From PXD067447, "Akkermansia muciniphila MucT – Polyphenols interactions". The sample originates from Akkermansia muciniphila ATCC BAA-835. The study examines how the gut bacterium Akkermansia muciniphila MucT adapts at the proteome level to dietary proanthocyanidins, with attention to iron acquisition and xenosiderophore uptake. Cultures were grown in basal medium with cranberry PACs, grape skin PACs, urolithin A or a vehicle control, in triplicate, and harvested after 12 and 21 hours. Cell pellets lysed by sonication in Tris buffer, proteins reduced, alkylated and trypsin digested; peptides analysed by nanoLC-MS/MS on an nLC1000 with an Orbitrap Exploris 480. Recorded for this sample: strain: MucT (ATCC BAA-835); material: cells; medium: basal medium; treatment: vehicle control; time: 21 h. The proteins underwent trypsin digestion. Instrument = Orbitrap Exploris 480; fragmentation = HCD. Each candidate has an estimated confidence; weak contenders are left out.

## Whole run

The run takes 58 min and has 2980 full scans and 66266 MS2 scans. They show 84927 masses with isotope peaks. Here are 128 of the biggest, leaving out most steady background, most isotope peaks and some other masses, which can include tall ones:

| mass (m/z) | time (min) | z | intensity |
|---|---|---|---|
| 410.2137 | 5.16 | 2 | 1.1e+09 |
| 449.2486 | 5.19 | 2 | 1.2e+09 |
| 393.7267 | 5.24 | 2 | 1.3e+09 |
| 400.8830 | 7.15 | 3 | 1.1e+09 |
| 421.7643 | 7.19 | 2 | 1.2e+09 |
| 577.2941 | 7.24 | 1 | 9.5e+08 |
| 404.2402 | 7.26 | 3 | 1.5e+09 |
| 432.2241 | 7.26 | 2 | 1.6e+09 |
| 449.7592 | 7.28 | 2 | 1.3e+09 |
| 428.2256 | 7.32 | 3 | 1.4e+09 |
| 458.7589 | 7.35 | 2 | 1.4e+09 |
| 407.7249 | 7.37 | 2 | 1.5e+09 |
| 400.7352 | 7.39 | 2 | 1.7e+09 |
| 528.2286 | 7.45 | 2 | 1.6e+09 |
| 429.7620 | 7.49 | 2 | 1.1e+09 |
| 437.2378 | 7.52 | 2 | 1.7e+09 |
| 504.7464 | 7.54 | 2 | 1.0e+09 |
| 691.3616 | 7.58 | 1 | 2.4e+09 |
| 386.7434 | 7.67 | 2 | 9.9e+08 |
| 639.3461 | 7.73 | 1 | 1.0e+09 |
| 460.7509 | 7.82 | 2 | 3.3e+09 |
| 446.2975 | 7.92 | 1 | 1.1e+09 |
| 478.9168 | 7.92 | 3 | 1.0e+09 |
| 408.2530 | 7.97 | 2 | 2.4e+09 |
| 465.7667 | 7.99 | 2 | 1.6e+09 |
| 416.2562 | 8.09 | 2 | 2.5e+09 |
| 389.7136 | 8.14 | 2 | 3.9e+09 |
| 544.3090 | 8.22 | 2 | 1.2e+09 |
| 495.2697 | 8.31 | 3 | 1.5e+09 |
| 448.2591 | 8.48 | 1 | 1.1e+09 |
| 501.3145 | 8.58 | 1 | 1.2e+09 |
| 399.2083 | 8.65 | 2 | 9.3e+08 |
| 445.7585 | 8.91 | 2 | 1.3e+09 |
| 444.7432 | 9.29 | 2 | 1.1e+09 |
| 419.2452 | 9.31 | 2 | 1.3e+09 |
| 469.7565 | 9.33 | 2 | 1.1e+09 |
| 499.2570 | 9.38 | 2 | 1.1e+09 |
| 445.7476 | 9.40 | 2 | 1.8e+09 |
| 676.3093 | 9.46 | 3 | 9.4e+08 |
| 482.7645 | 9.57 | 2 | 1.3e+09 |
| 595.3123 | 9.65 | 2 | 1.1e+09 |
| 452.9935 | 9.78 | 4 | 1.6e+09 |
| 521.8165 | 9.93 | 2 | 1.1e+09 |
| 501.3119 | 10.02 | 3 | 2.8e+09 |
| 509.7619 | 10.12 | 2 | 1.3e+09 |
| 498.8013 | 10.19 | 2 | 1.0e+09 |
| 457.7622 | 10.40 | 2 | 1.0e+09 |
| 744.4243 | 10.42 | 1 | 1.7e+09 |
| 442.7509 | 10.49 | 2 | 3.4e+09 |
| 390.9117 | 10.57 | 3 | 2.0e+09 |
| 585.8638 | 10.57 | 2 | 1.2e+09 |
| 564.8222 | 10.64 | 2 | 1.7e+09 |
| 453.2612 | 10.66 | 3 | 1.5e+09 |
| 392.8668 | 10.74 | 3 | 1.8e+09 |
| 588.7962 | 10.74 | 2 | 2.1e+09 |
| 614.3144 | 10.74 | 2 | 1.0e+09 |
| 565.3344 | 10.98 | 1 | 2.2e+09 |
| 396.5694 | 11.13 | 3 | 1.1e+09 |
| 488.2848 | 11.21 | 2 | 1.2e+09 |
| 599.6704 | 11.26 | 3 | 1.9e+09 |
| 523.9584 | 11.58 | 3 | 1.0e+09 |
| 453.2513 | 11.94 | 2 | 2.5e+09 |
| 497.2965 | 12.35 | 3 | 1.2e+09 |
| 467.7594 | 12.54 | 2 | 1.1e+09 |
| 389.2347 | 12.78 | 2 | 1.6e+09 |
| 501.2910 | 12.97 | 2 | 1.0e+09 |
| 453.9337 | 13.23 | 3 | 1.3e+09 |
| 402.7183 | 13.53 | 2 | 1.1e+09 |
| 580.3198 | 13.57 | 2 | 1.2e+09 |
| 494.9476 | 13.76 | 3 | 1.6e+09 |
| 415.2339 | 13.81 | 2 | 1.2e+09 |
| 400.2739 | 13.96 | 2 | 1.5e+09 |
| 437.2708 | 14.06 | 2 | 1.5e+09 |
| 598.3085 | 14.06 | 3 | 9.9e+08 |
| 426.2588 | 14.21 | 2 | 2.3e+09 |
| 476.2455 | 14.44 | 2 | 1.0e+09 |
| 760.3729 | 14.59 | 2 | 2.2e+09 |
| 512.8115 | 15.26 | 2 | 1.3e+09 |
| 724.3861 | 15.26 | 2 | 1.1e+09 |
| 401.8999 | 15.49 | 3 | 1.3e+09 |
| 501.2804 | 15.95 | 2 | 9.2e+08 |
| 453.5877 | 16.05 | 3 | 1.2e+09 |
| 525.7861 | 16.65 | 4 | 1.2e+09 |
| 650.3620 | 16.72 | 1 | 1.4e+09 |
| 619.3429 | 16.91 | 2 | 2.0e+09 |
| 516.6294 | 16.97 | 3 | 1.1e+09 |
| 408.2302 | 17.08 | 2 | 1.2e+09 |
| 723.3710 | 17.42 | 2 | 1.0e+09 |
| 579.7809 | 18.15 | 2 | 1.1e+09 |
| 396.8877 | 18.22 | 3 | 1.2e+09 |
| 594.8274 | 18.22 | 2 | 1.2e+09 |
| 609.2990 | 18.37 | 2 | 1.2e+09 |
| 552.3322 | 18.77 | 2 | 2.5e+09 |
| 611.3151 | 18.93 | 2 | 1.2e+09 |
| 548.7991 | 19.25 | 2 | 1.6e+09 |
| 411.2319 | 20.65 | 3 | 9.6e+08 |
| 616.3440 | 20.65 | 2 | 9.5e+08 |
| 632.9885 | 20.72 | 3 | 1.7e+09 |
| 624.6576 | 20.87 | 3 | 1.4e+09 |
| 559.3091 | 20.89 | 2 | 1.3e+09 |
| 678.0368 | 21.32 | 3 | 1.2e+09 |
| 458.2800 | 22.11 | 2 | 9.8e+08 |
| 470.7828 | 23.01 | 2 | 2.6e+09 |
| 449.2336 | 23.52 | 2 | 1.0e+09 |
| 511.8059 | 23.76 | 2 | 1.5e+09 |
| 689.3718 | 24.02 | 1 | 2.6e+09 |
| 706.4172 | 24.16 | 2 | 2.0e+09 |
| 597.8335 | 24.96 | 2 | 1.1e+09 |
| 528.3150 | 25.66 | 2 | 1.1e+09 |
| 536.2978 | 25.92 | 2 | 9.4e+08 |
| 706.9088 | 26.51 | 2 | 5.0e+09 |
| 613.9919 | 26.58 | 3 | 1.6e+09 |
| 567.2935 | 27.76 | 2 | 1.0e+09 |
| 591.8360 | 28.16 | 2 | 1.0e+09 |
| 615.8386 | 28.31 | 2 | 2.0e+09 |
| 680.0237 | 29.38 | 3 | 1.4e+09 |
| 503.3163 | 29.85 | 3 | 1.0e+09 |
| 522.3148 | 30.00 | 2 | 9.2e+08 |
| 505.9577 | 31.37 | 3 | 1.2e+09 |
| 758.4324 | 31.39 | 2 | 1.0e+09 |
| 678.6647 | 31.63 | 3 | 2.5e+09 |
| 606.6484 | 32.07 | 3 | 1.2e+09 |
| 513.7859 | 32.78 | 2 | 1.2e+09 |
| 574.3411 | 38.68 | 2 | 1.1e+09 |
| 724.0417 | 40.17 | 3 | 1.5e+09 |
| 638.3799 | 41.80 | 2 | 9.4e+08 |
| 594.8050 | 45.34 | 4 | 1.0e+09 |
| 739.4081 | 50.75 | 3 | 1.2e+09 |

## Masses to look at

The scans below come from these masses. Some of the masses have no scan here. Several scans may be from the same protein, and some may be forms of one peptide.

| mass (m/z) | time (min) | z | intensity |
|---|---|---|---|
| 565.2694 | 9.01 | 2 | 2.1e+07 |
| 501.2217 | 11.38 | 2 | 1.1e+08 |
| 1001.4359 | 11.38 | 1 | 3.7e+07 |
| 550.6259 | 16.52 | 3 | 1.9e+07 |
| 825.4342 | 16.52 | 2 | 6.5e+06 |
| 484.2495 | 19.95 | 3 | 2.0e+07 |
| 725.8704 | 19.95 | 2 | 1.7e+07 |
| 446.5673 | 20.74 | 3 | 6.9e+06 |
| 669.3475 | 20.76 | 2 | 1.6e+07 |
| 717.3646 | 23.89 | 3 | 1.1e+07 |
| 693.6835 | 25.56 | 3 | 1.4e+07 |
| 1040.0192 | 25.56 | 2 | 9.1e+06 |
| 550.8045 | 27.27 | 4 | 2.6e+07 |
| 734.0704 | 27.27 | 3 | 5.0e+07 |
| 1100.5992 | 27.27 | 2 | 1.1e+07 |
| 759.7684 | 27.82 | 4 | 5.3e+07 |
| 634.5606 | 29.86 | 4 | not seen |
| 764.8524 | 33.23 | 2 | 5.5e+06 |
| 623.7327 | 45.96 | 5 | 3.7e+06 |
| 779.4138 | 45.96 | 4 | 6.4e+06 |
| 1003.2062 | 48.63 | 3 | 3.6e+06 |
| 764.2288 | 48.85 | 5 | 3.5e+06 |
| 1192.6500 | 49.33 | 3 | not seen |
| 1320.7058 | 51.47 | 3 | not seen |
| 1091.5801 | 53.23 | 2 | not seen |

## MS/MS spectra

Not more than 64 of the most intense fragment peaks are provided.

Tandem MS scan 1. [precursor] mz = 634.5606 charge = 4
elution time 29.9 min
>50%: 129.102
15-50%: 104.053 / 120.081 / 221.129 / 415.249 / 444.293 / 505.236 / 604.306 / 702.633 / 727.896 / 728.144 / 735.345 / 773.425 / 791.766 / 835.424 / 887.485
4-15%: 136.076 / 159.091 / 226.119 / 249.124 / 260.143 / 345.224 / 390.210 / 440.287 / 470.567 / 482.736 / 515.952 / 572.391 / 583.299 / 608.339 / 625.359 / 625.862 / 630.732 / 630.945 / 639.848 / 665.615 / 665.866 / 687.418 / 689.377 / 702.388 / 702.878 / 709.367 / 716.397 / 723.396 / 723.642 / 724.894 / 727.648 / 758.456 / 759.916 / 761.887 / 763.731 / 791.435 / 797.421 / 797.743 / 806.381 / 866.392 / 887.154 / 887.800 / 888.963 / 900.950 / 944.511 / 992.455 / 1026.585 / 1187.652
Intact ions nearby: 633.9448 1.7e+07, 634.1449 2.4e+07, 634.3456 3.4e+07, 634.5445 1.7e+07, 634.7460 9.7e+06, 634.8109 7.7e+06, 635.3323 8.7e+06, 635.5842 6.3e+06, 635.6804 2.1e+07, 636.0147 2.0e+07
Marked peaks: 104.053 -> imm. M, 120.081 -> imm. F, 390.210 -> y4, 470.567 -> b13+++, 505.236 -> y5, 604.306 -> y6, 735.345 -> y7, 761.887 -> b14++, 835.424 -> b15++, 866.392 -> y8, 900.950 -> b16++
Peptide candidates: {"KLEHNEGSKMASPLFMMVDSGAR": "very likely, 90%"}
Source protein: DNA-directed RNA polymerase subunit beta' (rpoC, B2UQY1)

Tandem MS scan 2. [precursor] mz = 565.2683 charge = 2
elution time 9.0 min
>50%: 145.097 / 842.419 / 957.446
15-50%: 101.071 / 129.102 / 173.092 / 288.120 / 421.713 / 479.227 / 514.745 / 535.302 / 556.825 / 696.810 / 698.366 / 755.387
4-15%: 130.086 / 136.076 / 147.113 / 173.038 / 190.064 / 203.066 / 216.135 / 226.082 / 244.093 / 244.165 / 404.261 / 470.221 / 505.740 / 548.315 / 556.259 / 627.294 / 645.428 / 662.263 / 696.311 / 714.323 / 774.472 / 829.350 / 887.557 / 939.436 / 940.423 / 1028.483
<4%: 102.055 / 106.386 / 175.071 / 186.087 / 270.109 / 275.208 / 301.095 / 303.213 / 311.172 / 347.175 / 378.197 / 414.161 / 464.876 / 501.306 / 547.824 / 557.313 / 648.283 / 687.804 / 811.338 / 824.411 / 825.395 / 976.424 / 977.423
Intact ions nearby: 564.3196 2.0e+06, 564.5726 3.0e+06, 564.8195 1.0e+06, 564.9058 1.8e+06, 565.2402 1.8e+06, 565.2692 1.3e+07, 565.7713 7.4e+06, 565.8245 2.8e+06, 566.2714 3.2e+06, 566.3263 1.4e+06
Marked peaks: 129.102 -> y1-H2O, 130.086 -> y1-NH3, 136.076 -> imm. Y, 145.097 -> a2, 147.113 -> y1, 173.092 -> b2, 175.071 -> int DS-CO, 203.066 -> int DS, 270.109 -> b3-H2O, 288.120 -> b3, 303.213 -> y2, 378.197 -> y6++, 404.261 -> y3, 414.161 -> b5-H2O, 421.713 -> y7++, 470.221 -> y8-H2O++, 479.227 -> y8++, 505.740 -> y9-H2O++, 514.745 -> y9++, 535.302 -> y4, 556.259 -> precursor-H2O++, 698.366 -> y5, 755.387 -> y6, 824.411 -> y7-H2O, 825.395 -> y7-NH3, 842.419 -> y7, 939.436 -> y8-H2O, 940.423 -> y8-NH3, 957.446 -> y8, 1028.483 -> y9
Peptide candidates: {"TADSGYMTRK": "near certain, 99%"}
Source protein: DNA-directed RNA polymerase subunit beta' (rpoC, B2UQY1)

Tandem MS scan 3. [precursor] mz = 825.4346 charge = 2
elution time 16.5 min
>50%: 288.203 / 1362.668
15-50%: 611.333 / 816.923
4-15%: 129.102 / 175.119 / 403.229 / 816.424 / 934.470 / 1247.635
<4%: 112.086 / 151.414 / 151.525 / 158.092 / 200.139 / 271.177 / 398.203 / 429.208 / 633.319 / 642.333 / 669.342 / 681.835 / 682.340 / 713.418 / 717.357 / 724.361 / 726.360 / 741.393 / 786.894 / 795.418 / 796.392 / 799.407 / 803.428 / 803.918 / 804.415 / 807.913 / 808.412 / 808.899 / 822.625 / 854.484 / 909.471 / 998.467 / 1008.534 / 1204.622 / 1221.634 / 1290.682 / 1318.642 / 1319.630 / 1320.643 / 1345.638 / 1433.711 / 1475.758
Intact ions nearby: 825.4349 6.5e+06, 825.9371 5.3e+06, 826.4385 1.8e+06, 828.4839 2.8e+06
Marked peaks: 112.086 -> imm. R-NH3, 158.092 -> y1-NH3, 175.119 -> y1, 200.139 -> b2, 271.177 -> y2-NH3, 288.203 -> y2, 403.229 -> y3, 429.208 -> b4, 611.333 -> y10++, 633.319 -> y5, 642.333 -> b6, 681.835 -> b12++, 682.340 -> b12++ M+1, 717.357 -> y12-NH3++, 741.393 -> b7, 816.424 -> precursor-H2O++, 816.923 -> precursor-NH3++, 854.484 -> b8, 909.471 -> y7, 1008.534 -> y8, 1204.622 -> y10-NH3, 1247.635 -> b11, 1345.638 -> b12-NH3, 1362.668 -> b12, 1433.711 -> y12-NH3, 1475.758 -> b13
Peptide candidates: {"AKNDGRVIYTEDLR": "near certain, 99%"}
Source protein: DNA-directed RNA polymerase subunit beta' (rpoC, B2UQY1)

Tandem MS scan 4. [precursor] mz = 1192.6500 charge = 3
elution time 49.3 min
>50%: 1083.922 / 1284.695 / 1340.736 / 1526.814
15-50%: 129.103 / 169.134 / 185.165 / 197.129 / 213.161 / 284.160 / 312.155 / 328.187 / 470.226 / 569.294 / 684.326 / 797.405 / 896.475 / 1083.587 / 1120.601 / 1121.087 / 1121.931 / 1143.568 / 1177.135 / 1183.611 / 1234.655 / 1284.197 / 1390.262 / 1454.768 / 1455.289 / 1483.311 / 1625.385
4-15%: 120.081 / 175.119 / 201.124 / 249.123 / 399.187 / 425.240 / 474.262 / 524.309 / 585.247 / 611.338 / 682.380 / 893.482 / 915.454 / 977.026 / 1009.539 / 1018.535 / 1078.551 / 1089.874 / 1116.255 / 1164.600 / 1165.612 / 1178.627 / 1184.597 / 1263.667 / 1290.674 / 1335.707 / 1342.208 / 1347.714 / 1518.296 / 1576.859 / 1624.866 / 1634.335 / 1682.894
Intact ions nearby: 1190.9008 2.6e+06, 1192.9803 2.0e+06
Marked peaks: 169.134 -> int PV-CO, 175.119 -> y1, 185.165 -> a2, 197.129 -> int PV, 213.161 -> b2, 284.160 -> int PVS, 312.155 -> int VDP, 328.187 -> b3, 399.187 -> int DPVS, 425.240 -> b4, 470.226 -> int PVSGE, 474.262 -> y4, 524.309 -> b5, 569.294 -> int PVSGEV, 611.338 -> b6, 797.405 -> b8, 896.475 -> b9, 1083.587 -> y29+++, 1083.922 -> y29+++ M+1, 1120.601 -> y19++, 1121.931 -> y30+++, 1177.135 -> y20++, 1234.655 -> y21++, 1284.197 -> y22++, 1284.695 -> y22++ M+1, 1340.736 -> y23++, 1390.262 -> y24++, 1454.768 -> y25++, 1483.311 -> y26++, 1518.296 -> y27-NH3++, 1526.814 -> y27++, 1624.866 -> y29++
Peptide candidates: {"IVDPVSGEVIVDINDLINEKQAEQLEKIGIER": "very likely, 90%"}
Source protein: DNA-directed RNA polymerase subunit beta' (rpoC, B2UQY1)

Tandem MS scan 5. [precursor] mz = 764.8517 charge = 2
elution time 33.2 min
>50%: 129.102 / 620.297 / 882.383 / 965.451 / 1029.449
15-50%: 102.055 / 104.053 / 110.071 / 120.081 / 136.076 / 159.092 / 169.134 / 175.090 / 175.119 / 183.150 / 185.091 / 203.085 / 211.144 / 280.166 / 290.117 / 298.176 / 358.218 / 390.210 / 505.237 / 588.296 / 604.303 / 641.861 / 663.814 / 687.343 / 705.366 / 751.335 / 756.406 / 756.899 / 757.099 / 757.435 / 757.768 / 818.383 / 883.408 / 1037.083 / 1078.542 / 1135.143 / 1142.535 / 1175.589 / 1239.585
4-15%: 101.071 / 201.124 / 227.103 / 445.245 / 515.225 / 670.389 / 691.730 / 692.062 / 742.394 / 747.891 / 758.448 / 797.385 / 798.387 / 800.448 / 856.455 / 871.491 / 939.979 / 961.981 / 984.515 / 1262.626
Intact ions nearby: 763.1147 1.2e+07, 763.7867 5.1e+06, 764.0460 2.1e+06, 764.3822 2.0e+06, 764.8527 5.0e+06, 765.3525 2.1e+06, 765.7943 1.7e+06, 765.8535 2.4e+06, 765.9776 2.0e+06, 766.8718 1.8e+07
Compared with scan 1, the neutral mass is about 1006.52 Da lighter. Shared peaks include that scan's y4, y5 and y6.
Marked peaks: 104.053 -> imm. M, 120.081 -> imm. F, 175.090 -> a2, 175.119 -> y1, 203.085 -> b2, 280.166 -> int SPL-H2O, 290.117 -> b3, 298.176 -> int SPL, 390.210 -> y4, 445.245 -> int SPLF, 505.237 -> y5, 515.225 -> y9++, 588.296 -> y11-CH4SO++, 604.303 -> y6, 620.297 -> y11++, 663.814 -> y12++, 687.343 -> y7-CH4SO, 751.335 -> y7, 818.383 -> y8-CH4SO, 882.383 -> y8, 965.451 -> y9-CH4SO, 1029.449 -> y9, 1078.542 -> y10-CH4SO, 1142.535 -> y10, 1175.589 -> y11-CH4SO, 1239.585 -> y11, 1262.626 -> y12-CH4SO
Peptide candidates: {"MASPLFMM[Oxidation]VDSGAR": "very likely, 95%"}
Source protein: DNA-directed RNA polymerase subunit beta' (rpoC, B2UQY1)

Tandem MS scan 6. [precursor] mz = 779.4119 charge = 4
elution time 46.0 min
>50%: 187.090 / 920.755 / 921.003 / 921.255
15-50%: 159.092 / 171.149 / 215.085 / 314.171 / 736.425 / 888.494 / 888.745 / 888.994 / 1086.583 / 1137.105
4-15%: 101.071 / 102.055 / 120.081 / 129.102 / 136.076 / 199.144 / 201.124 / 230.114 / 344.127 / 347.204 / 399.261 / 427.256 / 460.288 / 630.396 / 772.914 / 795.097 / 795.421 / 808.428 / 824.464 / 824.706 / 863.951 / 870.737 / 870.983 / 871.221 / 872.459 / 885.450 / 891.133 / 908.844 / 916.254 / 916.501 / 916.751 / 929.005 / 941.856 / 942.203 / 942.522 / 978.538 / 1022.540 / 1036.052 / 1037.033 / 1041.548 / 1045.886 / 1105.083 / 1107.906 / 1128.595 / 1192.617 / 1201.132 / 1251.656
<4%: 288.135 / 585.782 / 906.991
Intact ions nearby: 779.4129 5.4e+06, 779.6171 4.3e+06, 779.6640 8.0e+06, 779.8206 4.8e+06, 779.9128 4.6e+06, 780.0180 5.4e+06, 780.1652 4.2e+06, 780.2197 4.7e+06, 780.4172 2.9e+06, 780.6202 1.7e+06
Marked peaks: 101.071 -> imm. Q, 102.055 -> imm. E, 129.102 -> y1-H2O, 136.076 -> imm. Y, 159.092 -> imm. W, 171.149 -> a2, 199.144 -> b2, 314.171 -> b3, 399.261 -> a4, 427.256 -> b4, 772.914 -> y13++, 808.428 -> y14++, 863.951 -> y15-NH3++, 872.459 -> y15++, 929.005 -> y16++, 978.538 -> y17++, 1036.052 -> y18++, 1086.583 -> y19++, 1128.595 -> y20-NH3++, 1137.105 -> y20++, 1192.617 -> y21-NH3++, 1201.132 -> y21++, 1251.656 -> y22++
Peptide candidates: {"VVDIWTQTTDVIQAALYRKLEHNEGSK": "near certain, 99%"}
Source protein: DNA-directed RNA polymerase subunit beta' (rpoC, B2UQY1)

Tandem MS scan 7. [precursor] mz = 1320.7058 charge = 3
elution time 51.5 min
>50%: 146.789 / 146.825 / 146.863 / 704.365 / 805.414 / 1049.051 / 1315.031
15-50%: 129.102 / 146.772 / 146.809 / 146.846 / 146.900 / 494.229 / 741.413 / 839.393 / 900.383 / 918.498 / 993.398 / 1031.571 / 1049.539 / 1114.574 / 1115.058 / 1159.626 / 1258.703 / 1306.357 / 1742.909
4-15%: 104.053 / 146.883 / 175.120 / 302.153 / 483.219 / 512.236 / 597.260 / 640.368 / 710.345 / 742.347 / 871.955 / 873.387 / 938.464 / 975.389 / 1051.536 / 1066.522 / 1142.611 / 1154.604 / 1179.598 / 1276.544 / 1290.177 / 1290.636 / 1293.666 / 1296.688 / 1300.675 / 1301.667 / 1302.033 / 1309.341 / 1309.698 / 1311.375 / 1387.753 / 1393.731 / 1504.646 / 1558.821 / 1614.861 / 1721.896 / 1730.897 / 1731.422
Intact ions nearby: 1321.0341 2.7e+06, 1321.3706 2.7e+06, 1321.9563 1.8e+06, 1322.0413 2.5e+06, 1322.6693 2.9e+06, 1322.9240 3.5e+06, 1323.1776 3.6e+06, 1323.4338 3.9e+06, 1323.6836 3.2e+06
Marked peaks: 104.053 -> imm. M, 175.120 -> y1, 302.153 -> b3, 741.413 -> y7, 1051.536 -> y9, 1293.666 -> y11, 1315.031 -> precursor-NH3+++, 1721.896 -> y31-NH3++
Peptide candidates: {"GLMAKPSGEIIERPITANFREGLSVLEYFISTHGAR": "toss-up, 60%"}
Source protein: DNA-directed RNA polymerase subunit beta' (rpoC, B2UQY1), if the peptide is right

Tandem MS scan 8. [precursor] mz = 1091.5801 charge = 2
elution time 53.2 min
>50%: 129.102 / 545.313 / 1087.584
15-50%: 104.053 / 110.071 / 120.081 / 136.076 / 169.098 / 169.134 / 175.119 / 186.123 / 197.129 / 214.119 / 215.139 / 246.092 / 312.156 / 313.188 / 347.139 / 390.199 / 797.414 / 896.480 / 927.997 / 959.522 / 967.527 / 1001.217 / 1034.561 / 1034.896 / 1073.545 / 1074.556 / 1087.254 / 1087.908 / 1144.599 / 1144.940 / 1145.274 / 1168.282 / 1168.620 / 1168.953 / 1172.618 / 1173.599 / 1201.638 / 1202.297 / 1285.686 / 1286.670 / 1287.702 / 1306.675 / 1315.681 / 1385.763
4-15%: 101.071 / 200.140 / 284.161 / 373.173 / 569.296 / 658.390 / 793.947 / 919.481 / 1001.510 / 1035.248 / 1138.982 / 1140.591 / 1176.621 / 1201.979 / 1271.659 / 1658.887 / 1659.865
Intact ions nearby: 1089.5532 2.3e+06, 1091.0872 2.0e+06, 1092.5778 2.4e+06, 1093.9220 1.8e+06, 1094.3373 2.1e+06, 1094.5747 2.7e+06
Marked peaks: 129.102 -> y1-H2O, 373.173 -> y3-NH3, 390.199 -> y3, 797.414 -> b8, 896.480 -> b9, 919.481 -> y17-NH3++, 927.997 -> y17++, 959.522 -> y8, 1074.556 -> y9, 1173.599 -> y10, 1286.670 -> y11, 1385.763 -> y12, 1658.887 -> y15
Peptide candidates: {"IVDPVSGEVIVDIN[Deamidated]DLINEK": "likely, 75%"}
Source protein: DNA-directed RNA polymerase subunit beta' (rpoC, B2UQY1), if the peptide is right

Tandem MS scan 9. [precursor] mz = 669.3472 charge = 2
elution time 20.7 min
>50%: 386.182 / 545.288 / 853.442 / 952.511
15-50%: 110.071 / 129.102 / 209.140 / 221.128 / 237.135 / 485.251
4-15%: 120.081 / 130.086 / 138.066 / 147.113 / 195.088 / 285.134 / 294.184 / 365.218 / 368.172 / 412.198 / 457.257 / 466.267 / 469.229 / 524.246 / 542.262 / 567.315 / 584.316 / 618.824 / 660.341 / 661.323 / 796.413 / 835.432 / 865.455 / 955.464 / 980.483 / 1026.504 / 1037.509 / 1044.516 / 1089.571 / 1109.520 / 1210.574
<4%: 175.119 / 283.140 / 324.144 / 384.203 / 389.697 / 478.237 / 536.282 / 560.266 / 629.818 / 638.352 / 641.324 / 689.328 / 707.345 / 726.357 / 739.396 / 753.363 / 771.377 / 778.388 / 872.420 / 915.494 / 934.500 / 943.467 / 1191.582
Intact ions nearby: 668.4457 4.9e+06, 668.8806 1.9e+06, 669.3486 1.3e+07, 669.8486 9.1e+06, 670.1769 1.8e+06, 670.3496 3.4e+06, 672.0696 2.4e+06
Marked peaks: 110.071 -> imm. H, 120.081 -> imm. F, 129.102 -> y1-H2O, 130.086 -> y1-NH3, 147.113 -> y1, 209.140 -> int HV-CO, 221.128 -> a2, 237.135 -> int HV, 285.134 -> int FH, 294.184 -> y2, 365.218 -> y3, 368.172 -> b3-H2O, 384.203 -> int FHV, 386.182 -> b3, 457.257 -> a4, 466.267 -> y4, 478.237 -> b10-H2O++, 485.251 -> b4, 536.282 -> y11-H2O++, 545.288 -> y11++, 567.315 -> y5, 618.824 -> y12++, 638.352 -> y6, 660.341 -> precursor-H2O++, 739.396 -> y7, 753.363 -> b8-H2O, 771.377 -> b8, 796.413 -> y8, 835.432 -> y9-H2O, 853.442 -> y9, 872.420 -> b9, 934.500 -> y10-H2O, 952.511 -> y10, 955.464 -> b10-H2O, 1026.504 -> b11-H2O, 1044.516 -> b11, 1089.571 -> y11, 1191.582 -> b12
Peptide candidates: {"TFHVGGTATTAFK": "near certain, 99%"}
Source protein: DNA-directed RNA polymerase subunit beta' (rpoC, B2UQY1)

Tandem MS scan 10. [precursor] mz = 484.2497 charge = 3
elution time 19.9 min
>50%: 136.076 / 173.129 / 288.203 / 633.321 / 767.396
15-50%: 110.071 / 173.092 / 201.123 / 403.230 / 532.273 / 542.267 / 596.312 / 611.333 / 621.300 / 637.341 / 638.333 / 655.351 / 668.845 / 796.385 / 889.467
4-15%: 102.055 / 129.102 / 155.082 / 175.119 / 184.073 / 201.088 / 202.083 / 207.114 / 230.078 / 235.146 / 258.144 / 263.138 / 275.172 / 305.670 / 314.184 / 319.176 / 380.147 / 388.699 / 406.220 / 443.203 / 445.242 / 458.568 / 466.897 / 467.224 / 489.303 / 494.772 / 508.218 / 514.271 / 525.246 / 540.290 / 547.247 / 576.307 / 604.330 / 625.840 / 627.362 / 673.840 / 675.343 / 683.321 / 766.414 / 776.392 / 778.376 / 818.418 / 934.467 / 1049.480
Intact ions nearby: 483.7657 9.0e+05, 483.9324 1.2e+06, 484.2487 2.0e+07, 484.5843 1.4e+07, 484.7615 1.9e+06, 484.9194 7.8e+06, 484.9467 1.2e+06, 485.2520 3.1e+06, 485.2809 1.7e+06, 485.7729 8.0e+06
Against scan 3, this peptide measures about 199.13 Da lighter. Recurring here: that scan's y1, y2, y3, y5 and y10++. Moved by the same mass: scan 3's b4 to 230.078 (b2 here), b6 to 443.203 (b4 here), b7 to 542.267 (b5 here), b8 to 655.351 (b6 here).
Marked peaks: 102.055 -> imm. E, 136.076 -> imm. Y, 175.119 -> y1, 202.083 -> a2, 230.078 -> b2, 288.203 -> y2, 319.176 -> b6-H2O++, 403.230 -> y3, 443.203 -> b4, 514.271 -> a5, 525.246 -> b5-NH3, 532.273 -> y4, 542.267 -> b5, 611.333 -> y10++, 627.362 -> a6, 633.321 -> y5, 637.341 -> b6-H2O, 638.333 -> b6-NH3, 655.351 -> b6, 668.845 -> y11++, 778.376 -> y6-H2O, 796.385 -> y6, 818.418 -> b7
Peptide candidates: {"NDGRVIYTEDLR": "near certain, 99%"}
Source protein: DNA-directed RNA polymerase subunit beta' (rpoC, B2UQY1)

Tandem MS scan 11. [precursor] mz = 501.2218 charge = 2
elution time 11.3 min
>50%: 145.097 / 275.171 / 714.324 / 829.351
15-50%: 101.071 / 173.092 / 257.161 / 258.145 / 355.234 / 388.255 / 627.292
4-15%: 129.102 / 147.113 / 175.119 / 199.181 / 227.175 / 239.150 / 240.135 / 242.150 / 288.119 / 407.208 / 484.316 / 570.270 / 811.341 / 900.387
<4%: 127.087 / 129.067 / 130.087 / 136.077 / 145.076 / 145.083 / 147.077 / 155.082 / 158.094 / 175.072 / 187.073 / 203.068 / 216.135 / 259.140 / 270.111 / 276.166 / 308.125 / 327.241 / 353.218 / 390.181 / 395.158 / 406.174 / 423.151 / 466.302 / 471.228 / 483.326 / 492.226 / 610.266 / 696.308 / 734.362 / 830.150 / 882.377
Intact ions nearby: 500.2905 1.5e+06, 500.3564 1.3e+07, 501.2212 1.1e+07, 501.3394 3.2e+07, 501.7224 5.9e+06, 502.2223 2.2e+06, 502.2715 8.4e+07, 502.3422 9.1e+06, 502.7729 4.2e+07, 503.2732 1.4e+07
Relative to scan 2, the neutral mass is about 128.09 Da lighter. The peaks in common include scan 2's b2 and b3. Shifted by that mass: that scan's y2 to 175.119 (y1 here), y3 to 276.166 (y2 here), y4 to 407.208 (y3 here), y5 to 570.270 (y4 here), y6 to 627.292 (y5 here).
Marked peaks: 136.077 -> imm. Y, 145.097 -> a2, 155.082 -> b2-H2O, 158.094 -> y1-NH3, 173.092 -> b2, 175.072 -> int DS-CO, 175.119 -> y1, 187.073 -> int AD, 203.068 -> int DS, 259.140 -> y2-NH3, 270.111 -> b3-H2O, 276.166 -> y2, 288.119 -> b3, 308.125 -> int SGY, 390.181 -> y3-NH3, 406.174 -> y7-H2O++, 407.208 -> y3, 423.151 -> int DSGY, 570.270 -> y4, 610.266 -> y5-NH3, 627.292 -> y5, 696.308 -> y6-H2O, 714.324 -> y6, 811.341 -> y7-H2O, 829.351 -> y7, 882.377 -> y8-H2O, 900.387 -> y8
Peptide candidates: {"TADSGYMTR": "near certain, 99%"}
Source protein: DNA-directed RNA polymerase subunit beta' (rpoC, B2UQY1)

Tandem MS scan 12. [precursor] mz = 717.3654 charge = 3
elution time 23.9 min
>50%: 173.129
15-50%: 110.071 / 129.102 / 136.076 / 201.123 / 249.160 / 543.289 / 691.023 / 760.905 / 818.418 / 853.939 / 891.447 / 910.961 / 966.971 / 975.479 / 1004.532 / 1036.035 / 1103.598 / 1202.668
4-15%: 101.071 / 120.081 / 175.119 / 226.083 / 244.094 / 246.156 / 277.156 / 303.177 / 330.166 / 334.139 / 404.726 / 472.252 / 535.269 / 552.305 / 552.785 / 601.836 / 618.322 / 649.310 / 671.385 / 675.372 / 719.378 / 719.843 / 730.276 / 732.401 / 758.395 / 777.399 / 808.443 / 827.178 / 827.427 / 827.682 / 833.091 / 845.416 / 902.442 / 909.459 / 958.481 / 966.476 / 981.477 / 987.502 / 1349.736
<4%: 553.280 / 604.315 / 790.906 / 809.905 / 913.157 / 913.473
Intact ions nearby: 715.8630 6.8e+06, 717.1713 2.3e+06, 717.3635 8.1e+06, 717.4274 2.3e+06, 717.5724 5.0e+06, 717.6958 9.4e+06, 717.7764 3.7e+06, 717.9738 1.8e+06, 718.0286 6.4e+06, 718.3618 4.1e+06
Marked peaks: 120.081 -> imm. F, 173.129 -> a2, 175.119 -> y1, 201.123 -> b2, 226.083 -> int EN-H2O, 244.094 -> int EN, 330.166 -> b3, 535.269 -> y4, 552.305 -> y9++, 601.836 -> y10++, 649.310 -> y5, 675.372 -> y11++, 732.401 -> y12++, 760.905 -> y13++, 777.399 -> y6, 809.905 -> y14-NH3++, 818.418 -> y14++, 845.416 -> y15-NH3++, 853.939 -> y15++, 891.447 -> y7, 902.442 -> y16-NH3++, 910.961 -> y16++, 966.476 -> y17-H2O++, 966.971 -> y17-NH3++, 975.479 -> y17++, 987.502 -> y8-NH3, 1004.532 -> y8, 1103.598 -> y9, 1202.668 -> y10, 1349.736 -> y11
Peptide candidates: {"TVENADGNFVVLNKNC[Propionamide]SVR": "likely, 70%"}
Source protein: DNA-directed RNA polymerase subunit beta' (rpoC, B2UQY1), if the peptide is right

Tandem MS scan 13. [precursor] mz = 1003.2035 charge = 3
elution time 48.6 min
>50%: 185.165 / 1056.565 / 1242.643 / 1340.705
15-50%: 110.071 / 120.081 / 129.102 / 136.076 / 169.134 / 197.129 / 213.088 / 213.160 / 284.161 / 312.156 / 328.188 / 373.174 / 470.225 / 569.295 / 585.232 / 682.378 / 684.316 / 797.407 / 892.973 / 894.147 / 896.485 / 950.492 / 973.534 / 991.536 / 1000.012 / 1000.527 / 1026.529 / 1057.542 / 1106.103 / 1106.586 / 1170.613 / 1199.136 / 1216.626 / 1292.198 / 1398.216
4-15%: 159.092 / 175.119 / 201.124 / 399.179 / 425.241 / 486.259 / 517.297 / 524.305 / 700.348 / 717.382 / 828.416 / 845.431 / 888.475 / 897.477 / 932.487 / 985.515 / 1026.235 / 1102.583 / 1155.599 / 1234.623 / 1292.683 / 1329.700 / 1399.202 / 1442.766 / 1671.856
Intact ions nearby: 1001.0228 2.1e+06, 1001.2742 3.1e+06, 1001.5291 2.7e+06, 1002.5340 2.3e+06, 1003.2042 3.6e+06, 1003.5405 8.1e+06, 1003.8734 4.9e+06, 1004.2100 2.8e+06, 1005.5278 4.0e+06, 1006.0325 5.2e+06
Relative to scan 4, the neutral mass is about 568.34 Da lighter. The peaks in common include scan 4's b2, b3, b4, b5, b8 and b9. Shifted by that mass, divided by the ion's charge: scan 4's y20++ to 892.973 (y15++ here), y21++ to 950.492 (y16++ here), y22++ to 1000.012 (y17++ here), y23++ to 1056.565 (y18++ here), y24++ to 1106.103 (y19++ here).
Marked peaks: 129.102 -> y1-H2O, 169.134 -> int PV-CO, 185.165 -> a2, 197.129 -> int PV, 213.088 -> int DP, 213.160 -> b2, 284.161 -> int PVS, 312.156 -> int VDP, 328.188 -> b3, 373.174 -> int VSGE, 425.241 -> b4, 470.225 -> int PVSGE, 517.297 -> y4, 524.305 -> b5, 569.295 -> int PVSGEV, 700.348 -> y6-NH3, 717.382 -> y6, 797.407 -> b8, 828.416 -> y7-NH3, 845.431 -> y7, 892.973 -> y15++, 894.147 -> y24+++, 896.485 -> b9, 932.487 -> y25+++, 950.492 -> y16++, 973.534 -> y8, 991.536 -> b10-H2O, 1000.012 -> y17++, 1056.565 -> y18++, 1102.583 -> y9, 1106.103 -> y19++, 1170.613 -> y20++, 1199.136 -> y21++, 1216.626 -> y10, 1242.643 -> y22++, 1292.198 -> y23++, 1329.700 -> y11, 1340.705 -> y24++, 1398.216 -> y25++, 1442.766 -> y12, 1671.856 -> y14
Peptide candidates: {"IVDPVSGEVIVDINDLINEKQAEQLEK": "near certain, 99%"}
Source protein: DNA-directed RNA polymerase subunit beta' (rpoC, B2UQY1)

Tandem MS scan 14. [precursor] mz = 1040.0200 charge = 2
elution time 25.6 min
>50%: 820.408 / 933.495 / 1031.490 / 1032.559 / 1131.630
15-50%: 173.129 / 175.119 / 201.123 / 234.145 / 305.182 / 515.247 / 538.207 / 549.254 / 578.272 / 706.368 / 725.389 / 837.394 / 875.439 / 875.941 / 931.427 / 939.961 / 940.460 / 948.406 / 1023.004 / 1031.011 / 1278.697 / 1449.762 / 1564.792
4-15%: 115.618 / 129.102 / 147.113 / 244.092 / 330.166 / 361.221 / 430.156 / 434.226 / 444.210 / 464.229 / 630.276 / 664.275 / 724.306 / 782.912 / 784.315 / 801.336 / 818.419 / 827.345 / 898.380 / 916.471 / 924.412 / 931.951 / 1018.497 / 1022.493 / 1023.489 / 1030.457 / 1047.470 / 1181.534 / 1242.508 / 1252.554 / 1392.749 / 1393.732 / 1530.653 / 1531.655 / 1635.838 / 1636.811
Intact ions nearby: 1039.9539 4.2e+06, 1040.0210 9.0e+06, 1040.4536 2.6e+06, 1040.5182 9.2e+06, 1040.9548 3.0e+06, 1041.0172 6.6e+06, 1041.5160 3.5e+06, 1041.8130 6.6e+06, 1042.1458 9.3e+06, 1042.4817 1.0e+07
Marked peaks: 173.129 -> a2, 175.119 -> y1, 201.123 -> b2, 244.092 -> int EN, 330.166 -> b3, 361.221 -> y3, 430.156 -> int ENAD, 444.210 -> b4, 464.229 -> y4, 515.247 -> b5, 578.272 -> y5, 630.276 -> b6, 706.368 -> y6, 725.389 -> y13++, 784.315 -> b8-NH3, 801.336 -> b8, 818.419 -> y15++, 820.408 -> y7, 875.439 -> y16++, 875.941 -> y16++ M+1, 916.471 -> y8-NH3, 933.495 -> y8, 939.961 -> y17++, 940.460 -> y17++ M+1, 948.406 -> b9, 1030.457 -> b10-NH3, 1031.011 -> precursor-H2O++, 1032.559 -> y9, 1047.470 -> b10, 1131.630 -> y10, 1278.697 -> y11, 1392.749 -> y12, 1449.762 -> y13, 1564.792 -> y14, 1635.838 -> y15
Peptide candidates: {"TVENADGNFVVLNKNCSVR": "near certain, 99%"}
Source protein: DNA-directed RNA polymerase subunit beta' (rpoC, B2UQY1)

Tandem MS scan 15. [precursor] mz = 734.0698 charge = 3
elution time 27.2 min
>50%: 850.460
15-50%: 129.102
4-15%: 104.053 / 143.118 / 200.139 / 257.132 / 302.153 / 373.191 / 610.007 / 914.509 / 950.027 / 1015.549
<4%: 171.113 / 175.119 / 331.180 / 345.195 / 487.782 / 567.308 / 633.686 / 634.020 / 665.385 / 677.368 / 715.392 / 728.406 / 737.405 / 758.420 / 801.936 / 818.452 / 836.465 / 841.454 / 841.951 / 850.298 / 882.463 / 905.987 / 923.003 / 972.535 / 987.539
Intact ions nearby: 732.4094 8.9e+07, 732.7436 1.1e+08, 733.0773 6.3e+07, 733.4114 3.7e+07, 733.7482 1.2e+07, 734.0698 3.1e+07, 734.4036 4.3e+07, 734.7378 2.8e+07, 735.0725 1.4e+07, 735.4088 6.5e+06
Marked peaks: 104.053 -> imm. M, 143.118 -> a2, 171.113 -> b2, 175.119 -> y1, 200.139 -> int AK, 302.153 -> b3, 331.180 -> int MAK, 345.195 -> a4, 373.191 -> b4, 487.782 -> y8++, 633.686 -> y17+++, 634.020 -> y17+++ M+1, 665.385 -> y11++, 677.368 -> y18+++, 758.420 -> y13++, 801.936 -> y14++, 818.452 -> y7, 841.454 -> y15-H2O++, 841.951 -> y15-NH3++, 850.460 -> y15++, 905.987 -> y16-NH3++, 914.509 -> y16++, 950.027 -> y17++, 1015.549 -> y18++
Peptide candidates: {"GLMAKPSGEIIERPITANFR": "near certain, 99%"}
Source protein: DNA-directed RNA polymerase subunit beta' (rpoC, B2UQY1)

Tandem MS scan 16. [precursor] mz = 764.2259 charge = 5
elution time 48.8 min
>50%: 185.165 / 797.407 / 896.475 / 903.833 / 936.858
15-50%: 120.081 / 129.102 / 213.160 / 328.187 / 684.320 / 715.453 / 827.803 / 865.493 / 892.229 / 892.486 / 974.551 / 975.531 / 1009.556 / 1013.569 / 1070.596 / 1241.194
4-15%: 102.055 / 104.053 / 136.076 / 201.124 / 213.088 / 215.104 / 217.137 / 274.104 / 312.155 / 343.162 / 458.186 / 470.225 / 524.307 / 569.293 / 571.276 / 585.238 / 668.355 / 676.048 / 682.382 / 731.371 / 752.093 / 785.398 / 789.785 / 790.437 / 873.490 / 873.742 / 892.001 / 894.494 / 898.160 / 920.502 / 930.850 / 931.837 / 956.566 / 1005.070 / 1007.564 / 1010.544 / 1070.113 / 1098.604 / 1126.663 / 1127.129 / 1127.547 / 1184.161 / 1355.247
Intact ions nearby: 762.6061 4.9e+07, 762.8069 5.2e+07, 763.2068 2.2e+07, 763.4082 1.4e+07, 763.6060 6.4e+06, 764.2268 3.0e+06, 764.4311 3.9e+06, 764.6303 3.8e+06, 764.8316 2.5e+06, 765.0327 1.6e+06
Against scan 4, the neutral mass is about 241.16 Da heavier. Shared peaks include that scan's b2, b3, b5, b8 and b9. Moved by the same mass, divided by the ion's charge: scan 4's y19++ to 1241.194 (y21++ here), y21++ to 1355.247 (y23++ here).
Marked peaks: 102.055 -> imm. E, 129.102 -> y1-H2O, 185.165 -> a2, 213.088 -> int DP, 213.160 -> b2, 215.104 -> int VD, 274.104 -> int SGE, 312.155 -> int VDP, 328.187 -> b3, 343.162 -> int DIN, 458.186 -> int DIND, 470.225 -> int PVSGE, 524.307 -> b5, 569.293 -> int PVSGEV, 668.355 -> b7, 676.048 -> y17+++, 715.453 -> y6, 789.785 -> y20+++, 797.407 -> b8, 827.803 -> y21+++, 865.493 -> y22+++, 896.475 -> b9, 903.833 -> y23+++, 936.858 -> y24+++, 974.551 -> y25+++, 1005.070 -> y17-NH3++, 1007.564 -> y26+++, 1009.556 -> b10, 1013.569 -> y17++, 1070.113 -> y18++, 1098.604 -> y29+++, 1126.663 -> y19++, 1184.161 -> y20++, 1241.194 -> y21++, 1355.247 -> y23++
Peptide candidates: {"IVDPVSGEVIVDINDLINEKQAEQLEKIGIERLK": "very likely, 90%"}
Source protein: DNA-directed RNA polymerase subunit beta' (rpoC, B2UQY1)

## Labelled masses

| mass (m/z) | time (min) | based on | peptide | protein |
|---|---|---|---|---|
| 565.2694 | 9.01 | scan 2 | TADSGYMTRK | rpoC |
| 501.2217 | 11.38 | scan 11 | TADSGYMTR | rpoC |
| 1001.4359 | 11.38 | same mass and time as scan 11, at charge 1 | TADSGYMTR | rpoC |
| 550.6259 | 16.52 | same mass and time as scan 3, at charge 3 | AKNDGRVIYTEDLR | rpoC |
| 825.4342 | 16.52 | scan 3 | AKNDGRVIYTEDLR | rpoC |
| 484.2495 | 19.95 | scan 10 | NDGRVIYTEDLR | rpoC |
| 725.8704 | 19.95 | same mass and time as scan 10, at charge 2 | NDGRVIYTEDLR | rpoC |
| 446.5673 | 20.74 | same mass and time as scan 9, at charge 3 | TFHVGGTATTAFK | rpoC |
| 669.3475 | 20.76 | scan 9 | TFHVGGTATTAFK | rpoC |
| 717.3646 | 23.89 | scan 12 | TVENADGNFVVLNKNC[Propionamide]SVR (uncertain) | rpoC, if the peptide is right |
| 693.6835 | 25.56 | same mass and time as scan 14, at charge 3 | TVENADGNFVVLNKNCSVR | rpoC |
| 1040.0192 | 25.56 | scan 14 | TVENADGNFVVLNKNCSVR | rpoC |
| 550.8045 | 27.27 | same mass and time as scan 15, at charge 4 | GLMAKPSGEIIERPITANFR | rpoC |
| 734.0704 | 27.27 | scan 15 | GLMAKPSGEIIERPITANFR | rpoC |
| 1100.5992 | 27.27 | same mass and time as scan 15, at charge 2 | GLMAKPSGEIIERPITANFR | rpoC |
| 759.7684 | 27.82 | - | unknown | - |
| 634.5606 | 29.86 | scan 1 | KLEHNEGSKMASPLFMMVDSGAR | rpoC |
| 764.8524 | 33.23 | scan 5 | MASPLFMM[Oxidation]VDSGAR | rpoC |
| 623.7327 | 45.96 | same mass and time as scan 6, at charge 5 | VVDIWTQTTDVIQAALYRKLEHNEGSK | rpoC |
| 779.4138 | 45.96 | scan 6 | VVDIWTQTTDVIQAALYRKLEHNEGSK | rpoC |
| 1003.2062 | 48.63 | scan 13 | IVDPVSGEVIVDINDLINEKQAEQLEK | rpoC |
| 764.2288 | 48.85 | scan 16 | IVDPVSGEVIVDINDLINEKQAEQLEKIGIERLK | rpoC |
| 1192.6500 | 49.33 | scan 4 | IVDPVSGEVIVDINDLINEKQAEQLEKIGIER | rpoC |
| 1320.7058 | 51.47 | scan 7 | GLMAKPSGEIIERPITANFREGLSVLEYFISTHGAR (uncertain) | rpoC, if the peptide is right |
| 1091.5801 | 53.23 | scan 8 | IVDPVSGEVIVDIN[Deamidated]DLINEK (uncertain) | rpoC, if the peptide is right |

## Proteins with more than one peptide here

- Scans 1, 2, 3, 4, 5, 6, 9, 10, 11, 13, 14, 15 and 16: 13 peptides of DNA-directed RNA polymerase subunit beta' (rpoC, B2UQY1). These scans cover residues 693-733, 747-766, 792-801, 850-883, 936-948 and 954-986 of its 1398 residues. Scans 7, 8 and 12 may belong here too.